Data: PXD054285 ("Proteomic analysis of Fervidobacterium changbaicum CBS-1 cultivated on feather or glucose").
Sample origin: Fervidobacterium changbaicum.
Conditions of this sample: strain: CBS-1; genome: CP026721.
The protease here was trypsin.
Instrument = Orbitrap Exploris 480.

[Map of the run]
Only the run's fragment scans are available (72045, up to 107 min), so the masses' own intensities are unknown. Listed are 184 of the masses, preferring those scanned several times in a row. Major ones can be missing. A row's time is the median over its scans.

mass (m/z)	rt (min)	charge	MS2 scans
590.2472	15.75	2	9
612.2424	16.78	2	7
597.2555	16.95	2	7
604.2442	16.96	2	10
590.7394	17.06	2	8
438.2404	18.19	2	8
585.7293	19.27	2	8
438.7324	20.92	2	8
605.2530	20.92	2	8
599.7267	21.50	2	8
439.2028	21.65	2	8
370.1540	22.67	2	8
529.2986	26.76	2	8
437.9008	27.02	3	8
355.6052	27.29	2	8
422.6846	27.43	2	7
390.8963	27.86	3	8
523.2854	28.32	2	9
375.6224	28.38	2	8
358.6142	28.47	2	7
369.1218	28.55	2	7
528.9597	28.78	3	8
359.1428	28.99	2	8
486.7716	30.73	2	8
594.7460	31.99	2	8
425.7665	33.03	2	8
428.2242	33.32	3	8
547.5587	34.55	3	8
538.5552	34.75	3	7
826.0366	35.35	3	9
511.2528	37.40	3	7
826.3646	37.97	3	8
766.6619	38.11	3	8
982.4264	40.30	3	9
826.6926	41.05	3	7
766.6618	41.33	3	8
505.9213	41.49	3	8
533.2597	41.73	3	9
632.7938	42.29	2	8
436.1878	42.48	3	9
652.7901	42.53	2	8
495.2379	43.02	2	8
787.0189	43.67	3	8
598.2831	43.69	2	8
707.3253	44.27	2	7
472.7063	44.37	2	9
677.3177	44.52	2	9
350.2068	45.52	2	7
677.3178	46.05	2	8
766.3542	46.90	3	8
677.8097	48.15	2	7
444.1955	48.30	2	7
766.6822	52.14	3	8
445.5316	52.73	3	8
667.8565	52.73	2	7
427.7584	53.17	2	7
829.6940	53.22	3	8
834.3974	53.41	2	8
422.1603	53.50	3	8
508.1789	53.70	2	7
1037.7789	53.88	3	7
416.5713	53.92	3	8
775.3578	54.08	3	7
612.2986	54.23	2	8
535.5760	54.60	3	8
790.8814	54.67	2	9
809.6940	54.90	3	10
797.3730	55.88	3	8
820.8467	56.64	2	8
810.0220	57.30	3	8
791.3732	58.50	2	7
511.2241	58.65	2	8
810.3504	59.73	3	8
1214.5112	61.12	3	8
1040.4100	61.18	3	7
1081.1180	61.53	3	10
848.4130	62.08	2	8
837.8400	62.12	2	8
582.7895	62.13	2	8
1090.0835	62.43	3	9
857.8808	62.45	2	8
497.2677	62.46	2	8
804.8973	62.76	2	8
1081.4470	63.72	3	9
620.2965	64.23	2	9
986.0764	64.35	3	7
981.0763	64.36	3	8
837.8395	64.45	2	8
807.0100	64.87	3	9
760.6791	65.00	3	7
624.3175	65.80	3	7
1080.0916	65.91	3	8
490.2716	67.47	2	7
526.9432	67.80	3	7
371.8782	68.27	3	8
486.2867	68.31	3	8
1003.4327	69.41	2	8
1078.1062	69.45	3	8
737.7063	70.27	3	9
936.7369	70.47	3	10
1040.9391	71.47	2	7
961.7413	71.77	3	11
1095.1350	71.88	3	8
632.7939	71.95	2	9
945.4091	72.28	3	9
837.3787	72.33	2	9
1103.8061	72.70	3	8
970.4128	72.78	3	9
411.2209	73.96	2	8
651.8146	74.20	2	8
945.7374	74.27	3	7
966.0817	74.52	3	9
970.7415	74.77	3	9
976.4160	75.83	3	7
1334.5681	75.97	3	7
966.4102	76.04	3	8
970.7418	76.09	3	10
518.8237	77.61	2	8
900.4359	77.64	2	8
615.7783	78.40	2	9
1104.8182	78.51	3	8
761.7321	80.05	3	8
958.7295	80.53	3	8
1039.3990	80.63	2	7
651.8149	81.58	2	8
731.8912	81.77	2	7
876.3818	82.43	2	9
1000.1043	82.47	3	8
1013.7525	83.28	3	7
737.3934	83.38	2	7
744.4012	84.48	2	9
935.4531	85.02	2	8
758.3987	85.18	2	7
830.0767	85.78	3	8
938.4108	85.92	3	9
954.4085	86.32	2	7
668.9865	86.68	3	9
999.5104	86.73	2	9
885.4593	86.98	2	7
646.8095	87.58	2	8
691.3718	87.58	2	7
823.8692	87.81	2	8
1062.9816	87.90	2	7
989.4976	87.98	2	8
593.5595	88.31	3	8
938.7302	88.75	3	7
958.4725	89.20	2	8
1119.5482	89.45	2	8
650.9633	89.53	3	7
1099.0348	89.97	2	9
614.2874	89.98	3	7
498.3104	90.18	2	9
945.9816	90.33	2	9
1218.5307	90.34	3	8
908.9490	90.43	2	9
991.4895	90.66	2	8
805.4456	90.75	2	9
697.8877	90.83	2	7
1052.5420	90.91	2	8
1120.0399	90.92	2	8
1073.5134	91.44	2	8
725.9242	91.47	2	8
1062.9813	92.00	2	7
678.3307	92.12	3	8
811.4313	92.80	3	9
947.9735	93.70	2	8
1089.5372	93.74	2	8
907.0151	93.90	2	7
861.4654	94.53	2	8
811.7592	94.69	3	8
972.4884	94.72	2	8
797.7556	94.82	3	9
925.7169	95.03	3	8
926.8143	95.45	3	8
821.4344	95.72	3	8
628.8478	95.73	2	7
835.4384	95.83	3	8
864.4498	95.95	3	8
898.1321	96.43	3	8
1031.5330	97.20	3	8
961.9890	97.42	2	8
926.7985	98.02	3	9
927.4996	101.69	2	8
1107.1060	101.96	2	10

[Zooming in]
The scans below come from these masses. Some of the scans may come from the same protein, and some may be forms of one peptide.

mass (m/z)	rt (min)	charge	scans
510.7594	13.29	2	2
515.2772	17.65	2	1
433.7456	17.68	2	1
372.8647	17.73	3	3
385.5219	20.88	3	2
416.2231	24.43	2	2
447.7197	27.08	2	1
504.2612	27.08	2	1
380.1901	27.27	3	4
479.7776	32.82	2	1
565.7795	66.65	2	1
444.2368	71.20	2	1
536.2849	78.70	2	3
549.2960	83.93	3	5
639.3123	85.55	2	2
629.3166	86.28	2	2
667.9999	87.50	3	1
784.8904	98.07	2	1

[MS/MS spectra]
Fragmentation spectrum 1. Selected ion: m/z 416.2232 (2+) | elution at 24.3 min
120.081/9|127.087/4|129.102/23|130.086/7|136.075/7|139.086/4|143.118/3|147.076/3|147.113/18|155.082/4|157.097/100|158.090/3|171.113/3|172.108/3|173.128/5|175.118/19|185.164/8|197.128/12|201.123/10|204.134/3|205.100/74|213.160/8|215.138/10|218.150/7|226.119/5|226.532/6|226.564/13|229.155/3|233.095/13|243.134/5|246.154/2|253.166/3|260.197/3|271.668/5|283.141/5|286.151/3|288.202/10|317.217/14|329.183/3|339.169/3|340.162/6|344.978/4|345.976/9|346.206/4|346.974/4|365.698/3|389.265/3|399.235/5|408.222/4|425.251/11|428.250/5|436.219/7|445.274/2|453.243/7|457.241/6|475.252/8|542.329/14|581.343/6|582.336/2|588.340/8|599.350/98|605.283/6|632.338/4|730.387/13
Peak assignments: 147.113 = y1 +K; 260.197 = y2 +L; 317.217 = y3 +G; 445.274 = y4 +Q; 542.329 = y5 +P; 271.668 = y5(2+); 599.350 = y6 +G; 730.387 = y7 +M; 365.698 = y7(2+); 233.095 = b2 +TM; 129.102 = y1-H2O; 130.086 = y1-NH3; 428.250 = y4-NH3; 205.100 = a2; 283.141 = int. GPQ; 340.162 = int. GPQG
Assignment: TMGPQGLK (secure, 99%)
Source protein: Probable glycine dehydrogenase (decarboxylating) subunit 1 (gcvPA, A0ABX5QQR5)

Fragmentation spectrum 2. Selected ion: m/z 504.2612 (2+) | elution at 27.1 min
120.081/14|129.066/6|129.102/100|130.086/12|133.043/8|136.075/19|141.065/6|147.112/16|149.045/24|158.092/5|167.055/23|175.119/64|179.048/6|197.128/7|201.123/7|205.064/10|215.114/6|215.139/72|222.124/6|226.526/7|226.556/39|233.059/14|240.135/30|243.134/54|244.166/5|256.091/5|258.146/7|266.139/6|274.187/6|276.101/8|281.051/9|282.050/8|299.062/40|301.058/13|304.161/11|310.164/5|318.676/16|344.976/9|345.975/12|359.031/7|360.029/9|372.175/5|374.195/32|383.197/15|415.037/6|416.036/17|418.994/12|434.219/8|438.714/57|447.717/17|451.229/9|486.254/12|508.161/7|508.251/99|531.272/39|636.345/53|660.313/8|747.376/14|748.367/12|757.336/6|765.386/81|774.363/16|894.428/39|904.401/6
Peak assignments: 175.119 = y1 +R; 304.161 = y2 +E; 451.229 = y3 +F; 508.251 = y4 +G; 636.345 = y5 +K; 318.676 = y5(2+); 765.386 = y6 +E; 383.197 = y6(2+); 894.428 = y7 +E; 447.717 = y7(2+); 243.134 = b2 +LE; 372.175 = b3 +E; 158.092 = y1-NH3; 310.164 = y5-NH3(2+); 747.376 = y6-H2O; 748.367 = y6-NH3; 374.195 = y6-H2O(2+); 438.714 = y7-H2O(2+); 215.139 = a2; 240.135 = int. EK-H2O; 258.146 = int. EK; 120.081 = imm F
Assignment: LEEKGFER (secure, 99%)
Source protein: Probable glycine dehydrogenase (decarboxylating) subunit 1 (gcvPA, A0ABX5QQR5)

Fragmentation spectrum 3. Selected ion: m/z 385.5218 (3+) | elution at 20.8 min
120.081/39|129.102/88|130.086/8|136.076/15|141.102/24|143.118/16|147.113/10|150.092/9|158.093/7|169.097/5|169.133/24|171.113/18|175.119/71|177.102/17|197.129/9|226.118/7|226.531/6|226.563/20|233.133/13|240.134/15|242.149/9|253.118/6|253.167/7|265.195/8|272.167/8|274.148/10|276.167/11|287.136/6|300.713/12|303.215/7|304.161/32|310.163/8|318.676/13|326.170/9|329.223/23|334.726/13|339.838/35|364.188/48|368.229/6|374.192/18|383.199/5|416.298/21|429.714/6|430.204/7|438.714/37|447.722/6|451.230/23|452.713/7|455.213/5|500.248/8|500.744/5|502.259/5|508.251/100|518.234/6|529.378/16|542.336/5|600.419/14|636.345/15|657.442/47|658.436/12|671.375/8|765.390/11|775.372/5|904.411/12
Relative to scan 2, the neutral mass is about 147.04 Da heavier. Shared peaks include that scan's y2, y3, y4, y5, y5(2+), y6, y6(2+) and y7(2+).
Peak assignments: 175.119 = y1 +R; 304.161 = y2 +E; 451.230 = y3 +F; 226.118 = y3(2+); 508.251 = y4 +G; 636.345 = y5 +K; 318.676 = y5(2+); 765.390 = y6 +E; 383.199 = y6(2+); 447.722 = y7(2+) +E; 158.093 = y1-NH3; 287.136 = y2-NH3; 310.163 = y5-NH3(2+); 374.192 = y6-H2O(2+); 438.714 = y7-H2O(2+); 197.129 = b2-CH4SO; 326.170 = b3-CH4SO; 455.213 = b4-CH4SO; 233.133 = a2; 364.188 = prec-CH4SO(3+); 120.081 = imm F
Assignment: M(+15.99)LEEKGFER (secure, 99%)
Source protein: Probable glycine dehydrogenase (decarboxylating) subunit 1 (gcvPA, A0ABX5QQR5)

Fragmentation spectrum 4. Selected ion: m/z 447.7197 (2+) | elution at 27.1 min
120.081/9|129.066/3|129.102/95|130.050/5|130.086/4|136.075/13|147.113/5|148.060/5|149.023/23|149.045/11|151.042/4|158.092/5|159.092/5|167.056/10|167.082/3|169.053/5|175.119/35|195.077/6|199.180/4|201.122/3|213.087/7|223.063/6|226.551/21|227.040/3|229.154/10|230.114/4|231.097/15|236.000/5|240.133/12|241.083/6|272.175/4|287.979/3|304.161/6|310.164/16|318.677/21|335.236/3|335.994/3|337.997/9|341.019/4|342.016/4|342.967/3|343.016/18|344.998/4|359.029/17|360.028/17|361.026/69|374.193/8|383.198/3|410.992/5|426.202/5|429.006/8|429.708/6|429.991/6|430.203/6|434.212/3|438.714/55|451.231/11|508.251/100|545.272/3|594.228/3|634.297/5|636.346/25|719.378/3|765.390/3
Relative to scan 2, the neutral mass is about 113.08 Da lighter. Shared peaks include scan 2's y1, y2, y3, y4, y5, y5(2+), y6 and y6(2+).
Peak assignments: 175.119 = y1 +R; 304.161 = y2 +E; 451.231 = y3 +F; 508.251 = y4 +G; 636.346 = y5 +K; 318.677 = y5(2+); 765.390 = y6 +E; 383.198 = y6(2+); 158.092 = y1-NH3; 310.164 = y5-NH3(2+); 374.193 = y6-H2O(2+); 241.083 = b2-H2O; 426.202 = b4-H2O; 231.097 = a2; 438.714 = prec-H2O(2+); 120.081 = imm F
Assignment: EEKGFER (secure, 99%)
Source protein: Probable glycine dehydrogenase (decarboxylating) subunit 1 (gcvPA, A0ABX5QQR5)

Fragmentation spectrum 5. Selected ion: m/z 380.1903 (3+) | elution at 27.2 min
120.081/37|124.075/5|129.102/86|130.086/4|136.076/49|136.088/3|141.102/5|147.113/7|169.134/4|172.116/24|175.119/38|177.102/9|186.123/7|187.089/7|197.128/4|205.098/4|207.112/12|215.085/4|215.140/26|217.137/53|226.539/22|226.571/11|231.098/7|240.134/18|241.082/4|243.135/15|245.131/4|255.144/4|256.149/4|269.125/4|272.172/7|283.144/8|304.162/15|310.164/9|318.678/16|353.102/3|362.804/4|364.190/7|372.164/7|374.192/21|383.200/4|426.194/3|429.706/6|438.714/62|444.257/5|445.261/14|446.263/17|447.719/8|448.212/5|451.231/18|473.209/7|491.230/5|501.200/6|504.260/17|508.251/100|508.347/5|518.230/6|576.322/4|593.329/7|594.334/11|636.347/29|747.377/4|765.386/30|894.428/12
Relative to scan 3, this peptide measures about 15.99 Da lighter. The peaks in common include scan 3's y2, y3, y4, y5, y5(2+), y6, y6(2+) and y7(2+).
Peak assignments: 175.119 = y1 +R; 304.162 = y2 +E; 451.231 = y3 +F; 508.251 = y4 +G; 636.347 = y5 +K; 318.678 = y5(2+); 765.386 = y6 +E; 383.200 = y6(2+); 894.428 = y7 +E; 447.719 = y7(2+); 504.260 = y8(2+) +L; 245.131 = b2 +ML; 491.230 = y4-NH3; 310.164 = y5-NH3(2+); 747.377 = y6-H2O; 438.714 = y7-H2O(2+); 217.137 = a2; 374.192 = prec-H2O(3+); 177.102 = int. GF-CO; 186.123 = int. KG; 205.098 = int. GF; 215.140 = int. LE-CO; 243.135 = int. LE; 120.081 = imm F
Assignment: MLEEKGFER (secure, 99%)
Source protein: Probable glycine dehydrogenase (decarboxylating) subunit 1 (gcvPA, A0ABX5QQR5)

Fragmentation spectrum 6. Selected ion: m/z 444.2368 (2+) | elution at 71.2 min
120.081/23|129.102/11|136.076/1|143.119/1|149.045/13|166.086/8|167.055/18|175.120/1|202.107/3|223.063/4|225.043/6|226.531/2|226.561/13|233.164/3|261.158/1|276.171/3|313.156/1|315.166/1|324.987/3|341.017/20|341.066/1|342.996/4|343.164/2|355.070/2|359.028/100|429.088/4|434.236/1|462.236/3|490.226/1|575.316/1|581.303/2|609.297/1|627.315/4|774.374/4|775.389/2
Peak assignments: 166.086 = y1 +F; 313.156 = y2 +F; 627.315 = y5 +KGE; 774.374 = y6 +F; 261.158 = b2 +IF; 575.316 = b5 +KGE; 609.297 = y5-H2O; 233.164 = a2; 120.081 = imm F
Assignment: IFKGEFF (uncertain, 50%) / none of these (uncertain, 50%)
Source protein: Probable glycine dehydrogenase (decarboxylating) subunit 1 (gcvPA, A0ABX5QQR5), if the peptide is right

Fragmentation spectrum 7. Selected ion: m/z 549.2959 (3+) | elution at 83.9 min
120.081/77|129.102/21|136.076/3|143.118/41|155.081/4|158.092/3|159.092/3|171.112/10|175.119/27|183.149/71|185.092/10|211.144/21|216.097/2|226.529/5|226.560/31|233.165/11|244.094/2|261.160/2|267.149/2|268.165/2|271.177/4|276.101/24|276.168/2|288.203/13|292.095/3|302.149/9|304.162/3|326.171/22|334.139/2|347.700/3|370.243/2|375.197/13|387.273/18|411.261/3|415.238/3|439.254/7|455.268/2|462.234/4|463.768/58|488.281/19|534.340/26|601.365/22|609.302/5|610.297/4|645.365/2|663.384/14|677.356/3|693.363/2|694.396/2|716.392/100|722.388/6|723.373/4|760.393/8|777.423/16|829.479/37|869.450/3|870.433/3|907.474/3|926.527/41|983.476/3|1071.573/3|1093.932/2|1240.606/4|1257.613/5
Peak assignments: 175.119 = y1 +R; 288.203 = y2 +I; 387.273 = y3 +V; 534.340 = y4 +F; 663.384 = y5 +E; 777.423 = y6 +N; 1071.573 = y8 +FF; 1257.613 = y10 +GE; 693.363 = y11(2+) +K; 261.160 = b2 +IF; 722.388 = b6; 869.450 = b7 +F; 158.092 = y1-NH3; 271.177 = y2-NH3; 370.243 = y3-NH3; 645.365 = y5-H2O; 760.393 = y6-NH3; 907.474 = y7-NH3; 1240.606 = y10-NH3; 233.165 = a2; 694.396 = a6; 334.139 = int. GEF; 462.234 = int. FKGE; 120.081 = imm F
Assignment: IFKGEFFNEFVIR (secure, 99%)
Source protein: Probable glycine dehydrogenase (decarboxylating) subunit 1 (gcvPA, A0ABX5QQR5)

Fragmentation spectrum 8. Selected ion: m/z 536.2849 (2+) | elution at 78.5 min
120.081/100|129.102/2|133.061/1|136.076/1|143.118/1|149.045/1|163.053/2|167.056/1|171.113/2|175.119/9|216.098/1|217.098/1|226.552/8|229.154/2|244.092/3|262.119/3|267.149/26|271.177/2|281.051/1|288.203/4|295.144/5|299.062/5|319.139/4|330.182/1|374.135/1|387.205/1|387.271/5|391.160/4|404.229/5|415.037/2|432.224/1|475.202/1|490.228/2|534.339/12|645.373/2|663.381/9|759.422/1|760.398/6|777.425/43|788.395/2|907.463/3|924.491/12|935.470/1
Against scan 7, the neutral mass is about 574.31 Da lighter. Shared peaks include scan 7's y1, y2, y3, y4, y5 and y6. Shifted by that mass: scan 7's b7 to 295.144 (b2 here).
Peak assignments: 175.119 = y1 +R; 288.203 = y2 +I; 387.271 = y3 +V; 534.339 = y4 +F; 663.381 = y5 +E; 777.425 = y6 +N; 924.491 = y7 +F; 295.144 = b2 +FF; 271.177 = y2-NH3; 645.373 = y5-H2O; 759.422 = y6-H2O; 760.398 = y6-NH3; 907.463 = y7-NH3; 267.149 = a2; 216.098 = int. NE-CO; 244.092 = int. NE; 262.119 = int. FN; 391.160 = int. FNE; 490.228 = int. NEFV; 120.081 = imm F
Assignment: FFNEFVIR (secure, 99%)
Source protein: Probable glycine dehydrogenase (decarboxylating) subunit 1 (gcvPA, A0ABX5QQR5)

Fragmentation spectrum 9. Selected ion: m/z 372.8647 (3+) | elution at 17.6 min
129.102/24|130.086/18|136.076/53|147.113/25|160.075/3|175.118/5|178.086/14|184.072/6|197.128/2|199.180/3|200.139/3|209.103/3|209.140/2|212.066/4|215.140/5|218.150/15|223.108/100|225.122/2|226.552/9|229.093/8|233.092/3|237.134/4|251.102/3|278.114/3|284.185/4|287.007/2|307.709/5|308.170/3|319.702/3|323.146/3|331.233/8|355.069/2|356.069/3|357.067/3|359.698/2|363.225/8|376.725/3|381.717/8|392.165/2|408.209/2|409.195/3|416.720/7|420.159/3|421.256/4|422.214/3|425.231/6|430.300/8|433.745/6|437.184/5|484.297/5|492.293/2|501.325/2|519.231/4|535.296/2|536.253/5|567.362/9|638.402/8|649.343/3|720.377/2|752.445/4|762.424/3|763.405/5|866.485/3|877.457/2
Peak assignments: 147.113 = y1 +K; 218.150 = y2 +A; 331.233 = y3 +L; 430.300 = y4 +V; 567.362 = y5 +H; 284.185 = y5(2+); 638.402 = y6 +A; 319.702 = y6(2+); 752.445 = y7 +N; 376.725 = y7(2+); 866.485 = y8 +N; 433.745 = y8(2+); 251.102 = b2 +SY; 129.102 = y1-H2O; 130.086 = y1-NH3; 200.139 = y2-H2O; 425.231 = y8-NH3(2+); 233.092 = b2-H2O; 223.108 = a2; 209.103 = int. AH; 209.140 = int. HV-CO; 229.093 = int. NN; 237.134 = int. HV; 278.114 = int. YN; 308.170 = int. AHV; 323.146 = int. NAH; 421.256 = int. AHVL; 422.214 = int. NAHV; 136.076 = imm Y
Assignment: SYNNAHVLAK (secure, 99%)
Source protein: Probable glycine dehydrogenase (decarboxylating) subunit 1 (gcvPA, A0ABX5QQR5)

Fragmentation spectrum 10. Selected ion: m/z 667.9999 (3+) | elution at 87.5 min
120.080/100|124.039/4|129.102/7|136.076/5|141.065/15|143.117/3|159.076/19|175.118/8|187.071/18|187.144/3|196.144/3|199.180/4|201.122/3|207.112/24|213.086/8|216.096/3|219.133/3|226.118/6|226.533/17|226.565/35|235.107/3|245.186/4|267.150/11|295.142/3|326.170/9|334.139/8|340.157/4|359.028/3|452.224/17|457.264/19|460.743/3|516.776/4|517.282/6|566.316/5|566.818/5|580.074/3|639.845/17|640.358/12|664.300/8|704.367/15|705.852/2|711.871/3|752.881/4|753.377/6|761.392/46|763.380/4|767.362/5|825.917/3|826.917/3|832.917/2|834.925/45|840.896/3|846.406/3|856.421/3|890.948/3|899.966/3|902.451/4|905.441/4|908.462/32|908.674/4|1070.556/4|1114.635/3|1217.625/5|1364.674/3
Peak assignments: 175.118 = y1 +R; 452.224 = y3 +NY; 664.300 = y5 +PD; 763.380 = y6 +V; 516.776 = y8(2+) +IR; 566.316 = y9(2+) +V; 639.845 = y10(2+) +F; 704.367 = y11(2+) +E; 761.392 = y12(2+) +N; 834.925 = y13(2+) +F; 908.462 = y14(2+) +F; 187.071 = b2 +GE; 334.139 = b3 +F; 832.917 = b14(2+); 902.451 = y7-NH3; 752.881 = y12-NH3(2+); 825.917 = y13-H2O(2+); 767.362 = b13-NH3(2+); 905.441 = b15-H2O(2+); 159.076 = a2; 213.086 = int. PD; 267.150 = int. FF-CO; 295.142 = int. FF; 120.080 = imm F; 136.076 = imm Y; 566.818 = y9(2+) isotope; 753.377 = y12-NH3(2+) isotope
Assignment: GEFFNEFVIRVPDNYR (secure, 99%)
Source protein: Probable glycine dehydrogenase (decarboxylating) subunit 1 (gcvPA, A0ABX5QQR5)

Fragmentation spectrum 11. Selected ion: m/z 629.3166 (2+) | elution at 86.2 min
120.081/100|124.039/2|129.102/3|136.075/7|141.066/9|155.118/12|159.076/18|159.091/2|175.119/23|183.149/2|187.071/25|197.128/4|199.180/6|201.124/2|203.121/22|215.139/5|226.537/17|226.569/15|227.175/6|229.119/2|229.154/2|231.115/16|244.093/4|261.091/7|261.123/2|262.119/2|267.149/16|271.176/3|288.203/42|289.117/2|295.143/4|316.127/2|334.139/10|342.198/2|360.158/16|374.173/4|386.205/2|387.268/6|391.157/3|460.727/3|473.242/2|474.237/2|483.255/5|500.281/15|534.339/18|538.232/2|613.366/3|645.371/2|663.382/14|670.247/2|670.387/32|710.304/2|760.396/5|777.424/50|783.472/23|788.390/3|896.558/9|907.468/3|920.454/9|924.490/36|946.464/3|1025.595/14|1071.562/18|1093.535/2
Against scan 8, this peptide measures about 186.06 Da heavier. The peaks in common include scan 8's y1, y2, y3, y4, y5, y6 and y7.
Peak assignments: 175.119 = y1 +R; 288.203 = y2 +I; 387.268 = y3 +V; 534.339 = y4 +F; 663.382 = y5 +E; 777.424 = y6 +N; 924.490 = y7 +F; 1071.562 = y8 +F; 187.071 = b2 +GE; 334.139 = b3 +F; 271.176 = y2-NH3; 645.371 = y5-H2O; 760.396 = y6-NH3; 907.468 = y7-NH3; 316.127 = b3-H2O; 159.076 = a2; 244.093 = int. NE; 262.119 = int. FN; 267.149 = int. FF-CO; 295.143 = int. FF; 391.157 = int. FNE; 538.232 = int. EFFN; 120.081 = imm F
Assignment: GEFFNEFVIR (secure, 99%)
Source protein: Probable glycine dehydrogenase (decarboxylating) subunit 1 (gcvPA, A0ABX5QQR5)
Apparently also in the isolation window: VMEILGLPVER (2+), giving 231.115 = b2; 360.158 = b3; 473.242 = b4; 500.281 = y4; 613.366 = y5; 670.387 = y6; 783.472 = y7; 896.558 = y8; 1025.595 = y9

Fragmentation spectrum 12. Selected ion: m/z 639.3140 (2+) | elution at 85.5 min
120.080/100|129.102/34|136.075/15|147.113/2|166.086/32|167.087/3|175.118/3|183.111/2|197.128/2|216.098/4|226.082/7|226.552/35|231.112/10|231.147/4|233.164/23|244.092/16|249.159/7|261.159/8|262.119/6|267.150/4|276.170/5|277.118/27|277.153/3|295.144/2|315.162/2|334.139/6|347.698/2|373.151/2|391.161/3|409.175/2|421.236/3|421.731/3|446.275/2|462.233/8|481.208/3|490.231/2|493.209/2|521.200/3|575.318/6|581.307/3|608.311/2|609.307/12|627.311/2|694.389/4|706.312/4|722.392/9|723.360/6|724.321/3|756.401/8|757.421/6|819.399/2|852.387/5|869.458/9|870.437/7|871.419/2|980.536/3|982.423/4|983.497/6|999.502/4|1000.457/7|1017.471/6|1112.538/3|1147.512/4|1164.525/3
Relative to scan 7, the neutral mass is about 368.25 Da lighter. The peaks in common include that scan's b2, b6 and b7. Shifted by that mass: that scan's y4 to 166.086 (y1 here), y6 to 409.175 (y3 here).
Peak assignments: 166.086 = y1 +F; 409.175 = y3 +NE; 1017.471 = y8; 1164.525 = y9 +F; 261.159 = b2 +IF; 446.275 = b4 +KG; 575.318 = b5 +E; 722.392 = b6 +F; 869.458 = b7 +F; 983.497 = b8 +N; 1112.538 = b9 +E; 277.118 = y2-H2O; 391.161 = y3-H2O; 1147.512 = y9-NH3; 233.164 = a2; 694.389 = a6; 216.098 = int. NE-CO; 226.082 = int. NE-H2O; 244.092 = int. NE; 262.119 = int. FN; 267.150 = int. FF-CO; 276.170 = int. FK; 295.144 = int. FF; 334.139 = int. GEF; 462.233 = int. FKGE; 481.208 = int. GEFF; 120.080 = imm F; 167.087 = y1 isotope
Assignment: IFKGEFFNEF (secure, 99%)
Source protein: Probable glycine dehydrogenase (decarboxylating) subunit 1 (gcvPA, A0ABX5QQR5)

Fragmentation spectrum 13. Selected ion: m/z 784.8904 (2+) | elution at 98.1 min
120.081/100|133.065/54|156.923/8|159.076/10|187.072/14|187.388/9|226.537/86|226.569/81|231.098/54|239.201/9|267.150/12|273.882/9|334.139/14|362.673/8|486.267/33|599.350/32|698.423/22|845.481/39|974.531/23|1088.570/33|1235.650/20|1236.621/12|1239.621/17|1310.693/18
Relative to scan 11, the neutral mass is about 311.15 Da heavier. Shared peaks include scan 11's b2 and b3. Shifted by that mass: scan 11's y1 to 486.267 (y4 here), y2 to 599.350 (y5 here), y3 to 698.423 (y6 here), y4 to 845.481 (y7 here), y5 to 974.531 (y8 here).
Peak assignments: 231.098 = y2 +PD; 486.267 = y4 +RV; 599.350 = y5 +I; 698.423 = y6 +V; 845.481 = y7 +F; 974.531 = y8 +E; 1088.570 = y9 +N; 1235.650 = y10 +F; 187.072 = b2 +GE; 334.139 = b3 +F; 1239.621 = b10; 159.076 = a2; 120.081 = imm F
Assignment: GEFFNEFVIRVPD (secure, 99%)
Source protein: Probable glycine dehydrogenase (decarboxylating) subunit 1 (gcvPA, A0ABX5QQR5)

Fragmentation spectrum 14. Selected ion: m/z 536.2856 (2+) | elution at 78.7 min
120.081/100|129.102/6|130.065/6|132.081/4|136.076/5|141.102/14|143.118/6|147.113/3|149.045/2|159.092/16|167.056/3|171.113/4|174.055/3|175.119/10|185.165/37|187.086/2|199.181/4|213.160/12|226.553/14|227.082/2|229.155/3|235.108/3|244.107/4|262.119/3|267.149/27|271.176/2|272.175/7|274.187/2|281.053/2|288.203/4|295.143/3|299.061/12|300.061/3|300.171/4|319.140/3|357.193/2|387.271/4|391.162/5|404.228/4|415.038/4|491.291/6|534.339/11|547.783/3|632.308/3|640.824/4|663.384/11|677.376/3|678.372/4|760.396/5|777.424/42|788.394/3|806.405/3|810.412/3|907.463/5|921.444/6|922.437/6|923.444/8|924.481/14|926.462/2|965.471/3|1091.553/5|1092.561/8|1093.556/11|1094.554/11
The same precursor as scan 8 and at about the same time. The peaks in common include that scan's b2, y1, y2, y3, y4, y5 and y6.
Peak assignments: 175.119 = y1 +R; 288.203 = y2 +I; 387.271 = y3 +V; 534.339 = y4 +F; 663.384 = y5 +E; 777.424 = y6 +N; 295.143 = b2 +FF; 271.176 = y2-NH3; 760.396 = y6-NH3; 907.463 = y7-NH3; 267.149 = a2; 185.165 = int. VI-CO; 213.160 = int. VI; 262.119 = int. FN; 391.162 = int. FNE; 120.081 = imm F
Assignment: FFNEFVIR (secure, 99%)
Source protein: Probable glycine dehydrogenase (decarboxylating) subunit 1 (gcvPA, A0ABX5QQR5)

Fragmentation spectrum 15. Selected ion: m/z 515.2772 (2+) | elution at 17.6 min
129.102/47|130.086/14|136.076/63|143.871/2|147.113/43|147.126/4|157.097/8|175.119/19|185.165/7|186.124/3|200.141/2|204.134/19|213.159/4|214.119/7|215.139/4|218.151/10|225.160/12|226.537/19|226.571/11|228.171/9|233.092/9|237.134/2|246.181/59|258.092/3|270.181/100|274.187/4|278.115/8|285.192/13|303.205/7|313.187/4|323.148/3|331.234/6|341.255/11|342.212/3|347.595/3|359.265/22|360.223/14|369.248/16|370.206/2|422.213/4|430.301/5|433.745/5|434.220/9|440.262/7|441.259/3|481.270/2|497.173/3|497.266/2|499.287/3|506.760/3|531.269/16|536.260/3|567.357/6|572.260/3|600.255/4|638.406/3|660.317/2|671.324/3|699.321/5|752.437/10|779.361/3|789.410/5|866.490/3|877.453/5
Against scan 9, this peptide measures about 87.03 Da lighter. Recurring here: that scan's y2, y3, y4, y5, y6, y7, y8 and y8(2+).
Peak assignments: 147.113 = y1 +K; 218.151 = y2 +A; 331.234 = y3 +L; 430.301 = y4 +V; 567.357 = y5 +H; 638.406 = y6 +A; 752.437 = y7 +N; 866.490 = y8 +N; 433.745 = y8(2+); 278.115 = b2 +YN; 600.255 = b5 +NAH; 699.321 = b6 +V; 129.102 = y1-H2O; 130.086 = y1-NH3; 200.141 = y2-H2O; 572.260 = a5; 671.324 = a6; 506.760 = prec-NH3(2+); 323.148 = int. NAH; 422.213 = int. NAHV; 136.076 = imm Y
Assignment: YNNAHVLAK (secure, 99%)
Source protein: Probable glycine dehydrogenase (decarboxylating) subunit 1 (gcvPA, A0ABX5QQR5)

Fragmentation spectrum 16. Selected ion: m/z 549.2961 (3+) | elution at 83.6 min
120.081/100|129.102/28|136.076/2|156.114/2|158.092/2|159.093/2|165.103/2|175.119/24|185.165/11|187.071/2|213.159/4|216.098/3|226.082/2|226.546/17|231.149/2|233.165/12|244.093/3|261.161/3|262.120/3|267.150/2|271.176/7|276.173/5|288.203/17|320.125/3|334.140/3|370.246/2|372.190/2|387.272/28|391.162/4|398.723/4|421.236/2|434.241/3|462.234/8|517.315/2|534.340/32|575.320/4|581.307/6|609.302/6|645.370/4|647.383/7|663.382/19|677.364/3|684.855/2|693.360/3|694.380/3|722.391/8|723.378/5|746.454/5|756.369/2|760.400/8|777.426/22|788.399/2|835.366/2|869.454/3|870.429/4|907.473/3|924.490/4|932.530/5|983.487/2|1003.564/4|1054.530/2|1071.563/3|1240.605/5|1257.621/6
Same precursor as scan 7 and at about the same time. The peaks in common include scan 7's y2, y3, y4, y5, y6, y8, y10 and y11(2+).
Peak assignments: 175.119 = y1 +R; 288.203 = y2 +I; 387.272 = y3 +V; 534.340 = y4 +F; 663.382 = y5 +E; 777.426 = y6 +N; 924.490 = y7 +F; 1071.563 = y8 +F; 1257.621 = y10 +GE; 693.360 = y11(2+) +K; 261.161 = b2 +IF; 575.320 = b5 +KGE; 722.391 = b6 +F; 869.454 = b7 +F; 158.092 = y1-NH3; 271.176 = y2-NH3; 370.246 = y3-NH3; 517.315 = y4-NH3; 645.370 = y5-H2O; 760.400 = y6-NH3; 907.473 = y7-NH3; 1054.530 = y8-NH3; 1240.605 = y10-NH3; 684.855 = y11-NH3(2+); 233.165 = a2; 185.165 = int. VI-CO; 187.071 = int. GE; 213.159 = int. VI; 216.098 = int. NE-CO; 226.082 = int. NE-H2O; 244.093 = int. NE; 262.120 = int. FN; 276.173 = int. FK; 334.140 = int. GEF; 391.162 = int. FNE; 462.234 = int. FKGE; 120.081 = imm F
Assignment: IFKGEFFNEFVIR (secure, 99%)
Source protein: Probable glycine dehydrogenase (decarboxylating) subunit 1 (gcvPA, A0ABX5QQR5)

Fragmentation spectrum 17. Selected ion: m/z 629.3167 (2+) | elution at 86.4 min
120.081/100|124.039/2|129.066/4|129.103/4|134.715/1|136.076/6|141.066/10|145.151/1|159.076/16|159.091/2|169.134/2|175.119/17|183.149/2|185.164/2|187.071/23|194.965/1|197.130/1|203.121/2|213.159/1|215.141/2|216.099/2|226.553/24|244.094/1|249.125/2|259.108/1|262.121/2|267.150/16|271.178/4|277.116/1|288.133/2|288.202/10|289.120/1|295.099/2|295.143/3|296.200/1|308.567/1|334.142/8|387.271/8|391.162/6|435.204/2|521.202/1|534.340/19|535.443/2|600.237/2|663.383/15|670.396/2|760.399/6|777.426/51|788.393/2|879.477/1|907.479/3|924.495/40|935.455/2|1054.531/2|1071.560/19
The same precursor as scan 11 and at about the same time. Recurring here: scan 11's y1, y2, y3, y4, y5, y6, y7 and y8.
Peak assignments: 175.119 = y1 +R; 288.202 = y2 +I; 387.271 = y3 +V; 534.340 = y4 +F; 663.383 = y5 +E; 777.426 = y6 +N; 924.495 = y7 +F; 1071.560 = y8 +F; 187.071 = b2 +GE; 334.142 = b3 +F; 271.178 = y2-NH3; 760.399 = y6-NH3; 1054.531 = y8-NH3; 159.076 = a2; 185.164 = int. VI-CO; 213.159 = int. VI; 216.099 = int. NE-CO; 244.094 = int. NE; 249.125 = int. EF-CO; 259.108 = int. EF-H2O; 262.121 = int. FN; 267.150 = int. FF-CO; 277.116 = int. EF; 295.143 = int. FF; 391.162 = int. FNE; 120.081 = imm F
Assignment: GEFFNEFVIR (secure, 99%)
Source protein: Probable glycine dehydrogenase (decarboxylating) subunit 1 (gcvPA, A0ABX5QQR5)

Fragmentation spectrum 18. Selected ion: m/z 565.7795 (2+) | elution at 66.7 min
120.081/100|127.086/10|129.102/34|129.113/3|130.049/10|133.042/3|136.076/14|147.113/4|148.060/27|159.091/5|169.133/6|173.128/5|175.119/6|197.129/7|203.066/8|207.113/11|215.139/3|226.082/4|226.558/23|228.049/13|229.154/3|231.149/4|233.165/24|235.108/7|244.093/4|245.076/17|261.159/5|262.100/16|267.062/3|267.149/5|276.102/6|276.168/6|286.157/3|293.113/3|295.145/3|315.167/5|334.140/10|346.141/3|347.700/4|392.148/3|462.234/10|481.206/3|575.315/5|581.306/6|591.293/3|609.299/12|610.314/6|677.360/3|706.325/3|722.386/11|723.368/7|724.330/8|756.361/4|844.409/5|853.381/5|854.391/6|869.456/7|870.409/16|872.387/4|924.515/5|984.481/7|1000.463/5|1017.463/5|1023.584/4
Relative to scan 12, this peptide measures about 147.07 Da lighter. Shared peaks include scan 12's b2, b5, b6 and b7. Shifted by that mass: scan 12's y3 to 262.100 (y2 here), y8 to 870.409 (y7 here), y9 to 1017.463 (y8 here).
Peak assignments: 148.060 = y1 +E; 262.100 = y2 +N; 870.409 = y7; 1017.463 = y8 +F; 261.159 = b2 +IF; 575.315 = b5 +KGE; 722.386 = b6 +F; 869.456 = b7 +F; 130.049 = y1-H2O; 244.093 = y2-H2O; 245.076 = y2-NH3; 392.148 = y3-NH3; 853.381 = y7-NH3; 233.165 = a2; 267.149 = int. FF-CO; 276.168 = int. FK; 295.145 = int. FF; 315.167 = int. KGE; 334.140 = int. GEF; 462.234 = int. FKGE; 481.206 = int. GEFF; 120.081 = imm F
Assignment: IFKGEFFNE (secure, 99%)
Source protein: Probable glycine dehydrogenase (decarboxylating) subunit 1 (gcvPA, A0ABX5QQR5)

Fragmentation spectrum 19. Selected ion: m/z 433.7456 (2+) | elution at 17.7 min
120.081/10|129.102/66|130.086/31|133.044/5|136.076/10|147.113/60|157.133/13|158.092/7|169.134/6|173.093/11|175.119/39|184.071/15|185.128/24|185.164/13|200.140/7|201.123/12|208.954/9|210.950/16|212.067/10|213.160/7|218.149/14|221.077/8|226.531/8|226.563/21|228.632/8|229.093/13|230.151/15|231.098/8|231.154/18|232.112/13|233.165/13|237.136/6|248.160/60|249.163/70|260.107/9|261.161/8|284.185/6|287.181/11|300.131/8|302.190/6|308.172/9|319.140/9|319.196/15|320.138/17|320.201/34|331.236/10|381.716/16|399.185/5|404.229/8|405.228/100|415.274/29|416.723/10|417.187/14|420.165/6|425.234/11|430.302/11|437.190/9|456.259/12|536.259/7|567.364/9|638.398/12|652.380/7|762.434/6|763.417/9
Against scan 15, the neutral mass is about 163.06 Da lighter. The peaks in common include that scan's y1, y2, y3, y4, y5 and y6. Moved by the same mass: scan 15's b5 to 437.190 (b4 here), b6 to 536.259 (b5 here).
Peak assignments: 147.113 = y1 +K; 218.149 = y2 +A; 331.236 = y3 +L; 430.302 = y4 +V; 567.364 = y5 +H; 284.185 = y5(2+); 638.398 = y6 +A; 229.093 = b2 +NN; 300.131 = b3 +A; 437.190 = b4 +H; 536.259 = b5 +V; 129.102 = y1-H2O; 130.086 = y1-NH3; 200.140 = y2-H2O; 201.123 = y2-NH3; 212.067 = b2-NH3; 420.165 = b4-NH3; 425.234 = prec-NH3(2+); 308.172 = int. AHV
Assignment: NNAHVLAK (secure, 99%)
Source protein: Probable glycine dehydrogenase (decarboxylating) subunit 1 (gcvPA, A0ABX5QQR5)

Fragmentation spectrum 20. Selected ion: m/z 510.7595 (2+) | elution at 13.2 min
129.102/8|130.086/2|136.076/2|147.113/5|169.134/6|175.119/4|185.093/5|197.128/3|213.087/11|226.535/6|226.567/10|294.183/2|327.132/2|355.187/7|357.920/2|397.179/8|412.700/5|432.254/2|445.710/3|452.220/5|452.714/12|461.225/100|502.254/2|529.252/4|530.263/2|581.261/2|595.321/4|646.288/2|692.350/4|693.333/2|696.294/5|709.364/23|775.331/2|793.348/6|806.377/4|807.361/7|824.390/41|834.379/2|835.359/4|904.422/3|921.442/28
Peak assignments: 147.113 = y1 +K; 432.254 = y3 +RE; 595.321 = y4 +Y; 709.364 = y5 +N; 355.187 = y5(2+); 824.390 = y6 +D; 412.700 = y6(2+); 921.442 = y7 +P; 461.225 = y7(2+); 197.128 = b2 +VP; 129.102 = y1-H2O; 130.086 = y1-NH3; 806.377 = y6-H2O; 807.361 = y6-NH3; 904.422 = y7-NH3; 452.220 = y7-H2O(2+); 452.714 = y7-NH3(2+); 169.134 = a2; 185.093 = int. PD-CO; 213.087 = int. PD; 327.132 = int. PDN; 136.076 = imm Y
Assignment: VPDNYREK (secure, 99%)
Source protein: Probable glycine dehydrogenase (decarboxylating) subunit 1 (gcvPA, A0ABX5QQR5)

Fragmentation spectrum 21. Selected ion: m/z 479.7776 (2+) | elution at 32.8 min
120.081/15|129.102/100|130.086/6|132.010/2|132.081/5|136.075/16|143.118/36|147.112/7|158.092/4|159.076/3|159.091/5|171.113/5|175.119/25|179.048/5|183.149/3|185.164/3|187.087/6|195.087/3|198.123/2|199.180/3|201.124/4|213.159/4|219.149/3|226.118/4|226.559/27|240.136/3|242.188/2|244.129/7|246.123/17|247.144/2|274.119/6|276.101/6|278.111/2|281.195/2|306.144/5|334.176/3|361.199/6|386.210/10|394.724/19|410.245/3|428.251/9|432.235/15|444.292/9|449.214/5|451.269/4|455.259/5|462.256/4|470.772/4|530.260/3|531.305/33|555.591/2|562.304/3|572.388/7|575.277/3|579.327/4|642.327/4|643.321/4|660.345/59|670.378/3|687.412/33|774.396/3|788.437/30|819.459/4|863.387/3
Peak assignments: 175.119 = y1 +R; 361.199 = y2 +W; 432.235 = y3 +A; 531.305 = y4 +V; 660.345 = y5 +E; 788.437 = y6 +K; 394.724 = y6(2+); 451.269 = y7(2+) +L; 171.113 = b2 +GL; 428.251 = b4 +KE; 158.092 = y1-NH3; 642.327 = y5-H2O; 643.321 = y5-NH3; 386.210 = y6-NH3(2+); 281.195 = b3-H2O; 410.245 = b4-H2O; 143.118 = a2; 470.772 = prec-H2O(2+); 242.188 = int. LK; 159.091 = imm W
Assignment: GLKEVAWR (secure, 99%)
Source protein: Probable glycine dehydrogenase (decarboxylating) subunit 1 (gcvPA, A0ABX5QQR5)

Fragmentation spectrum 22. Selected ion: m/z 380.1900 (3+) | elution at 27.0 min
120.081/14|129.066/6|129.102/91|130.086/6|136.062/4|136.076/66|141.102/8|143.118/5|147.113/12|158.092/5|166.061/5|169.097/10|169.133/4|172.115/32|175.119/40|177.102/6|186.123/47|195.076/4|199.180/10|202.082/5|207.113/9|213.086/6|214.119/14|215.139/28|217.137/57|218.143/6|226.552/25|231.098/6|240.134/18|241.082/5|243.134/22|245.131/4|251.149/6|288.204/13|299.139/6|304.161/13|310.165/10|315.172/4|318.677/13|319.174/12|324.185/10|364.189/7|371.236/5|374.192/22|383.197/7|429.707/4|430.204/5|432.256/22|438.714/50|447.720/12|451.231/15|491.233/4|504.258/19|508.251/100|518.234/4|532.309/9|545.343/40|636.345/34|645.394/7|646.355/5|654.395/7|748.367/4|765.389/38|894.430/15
The same precursor as scan 5 and at about the same time. The peaks in common include that scan's y4, y5, y5(2+), y6, y6(2+), y7, y7(2+) and y8(2+).
Peak assignments: 175.119 = y1 +R; 304.161 = y2 +E; 451.231 = y3 +F; 508.251 = y4 +G; 636.345 = y5 +K; 318.677 = y5(2+); 765.389 = y6 +E; 383.197 = y6(2+); 894.430 = y7 +E; 447.720 = y7(2+); 504.258 = y8(2+) +L; 245.131 = b2 +ML; 158.092 = y1-NH3; 310.165 = y5-NH3(2+); 748.367 = y6-NH3; 438.714 = y7-H2O(2+); 217.137 = a2; 186.123 = int. KG; 215.139 = int. LE-CO; 243.134 = int. LE; 120.081 = imm F
Assignment: MLEEKGFER (secure, 99%)
Source protein: Probable glycine dehydrogenase (decarboxylating) subunit 1 (gcvPA, A0ABX5QQR5)

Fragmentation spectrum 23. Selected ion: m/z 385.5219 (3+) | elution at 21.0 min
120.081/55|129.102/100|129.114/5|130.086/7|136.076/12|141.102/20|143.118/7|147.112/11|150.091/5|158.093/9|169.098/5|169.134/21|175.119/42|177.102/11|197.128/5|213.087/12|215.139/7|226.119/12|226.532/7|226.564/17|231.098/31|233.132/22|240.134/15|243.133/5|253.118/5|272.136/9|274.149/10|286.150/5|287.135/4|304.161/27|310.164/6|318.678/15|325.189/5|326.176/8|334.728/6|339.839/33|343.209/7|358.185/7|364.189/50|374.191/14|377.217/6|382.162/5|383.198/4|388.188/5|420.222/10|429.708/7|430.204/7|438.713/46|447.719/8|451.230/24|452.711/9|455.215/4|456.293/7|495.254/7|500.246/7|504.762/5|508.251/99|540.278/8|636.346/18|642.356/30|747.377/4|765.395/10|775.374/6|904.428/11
Same precursor as scan 3 and at about the same time. Shared peaks include scan 3's y3, y3(2+), y4, y5, y5(2+), y6, y6(2+) and y7(2+).
Peak assignments: 175.119 = y1 +R; 304.161 = y2 +E; 451.230 = y3 +F; 226.119 = y3(2+); 508.251 = y4 +G; 636.346 = y5 +K; 318.678 = y5(2+); 765.395 = y6 +E; 383.198 = y6(2+); 447.719 = y7(2+) +E; 158.093 = y1-NH3; 286.150 = y2-H2O; 287.135 = y2-NH3; 310.164 = y5-NH3(2+); 747.377 = y6-H2O; 374.191 = y6-H2O(2+); 438.713 = y7-H2O(2+); 495.254 = y8-H2O(2+); 197.128 = b2-CH4SO; 455.215 = b4-CH4SO; 233.132 = a2; 364.189 = prec-CH4SO(3+); 215.139 = int. LE-CO; 243.133 = int. LE; 120.081 = imm F; 129.114 = imm R
Assignment: M(+15.99)LEEKGFER (secure, 99%)
Source protein: Probable glycine dehydrogenase (decarboxylating) subunit 1 (gcvPA, A0ABX5QQR5)

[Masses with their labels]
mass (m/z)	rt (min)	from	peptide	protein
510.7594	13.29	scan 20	VPDNYREK	gcvPA
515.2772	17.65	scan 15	YNNAHVLAK	gcvPA
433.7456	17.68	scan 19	NNAHVLAK	gcvPA
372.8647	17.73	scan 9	SYNNAHVLAK	gcvPA
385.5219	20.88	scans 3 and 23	M(+15.99)LEEKGFER	gcvPA
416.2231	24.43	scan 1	TMGPQGLK	gcvPA
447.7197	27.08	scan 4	EEKGFER	gcvPA
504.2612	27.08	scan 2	LEEKGFER	gcvPA
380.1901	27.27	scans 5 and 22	MLEEKGFER	gcvPA
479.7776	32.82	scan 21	GLKEVAWR	gcvPA
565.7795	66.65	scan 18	IFKGEFFNE	gcvPA
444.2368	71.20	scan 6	IFKGEFF (only a guess)	gcvPA, if the peptide is right
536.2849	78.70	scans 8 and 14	FFNEFVIR	gcvPA
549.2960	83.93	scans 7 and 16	IFKGEFFNEFVIR	gcvPA
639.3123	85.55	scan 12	IFKGEFFNEF	gcvPA
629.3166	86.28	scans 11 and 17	GEFFNEFVIR	gcvPA
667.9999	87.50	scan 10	GEFFNEFVIRVPDNYR	gcvPA
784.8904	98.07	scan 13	GEFFNEFVIRVPD	gcvPA

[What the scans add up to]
- Scans 1, 2, 3, 4, 5, 7, 8, 9, 10, 11, 12, 13, 14, 15, 16, 17, 18, 19, 20, 21, 22 and 23: 16 peptides of Probable glycine dehydrogenase (decarboxylating) subunit 1 (gcvPA, A0ABX5QQR5). These scans cover residues 341-393 of its 441 residues. Scan 6 may belong here too.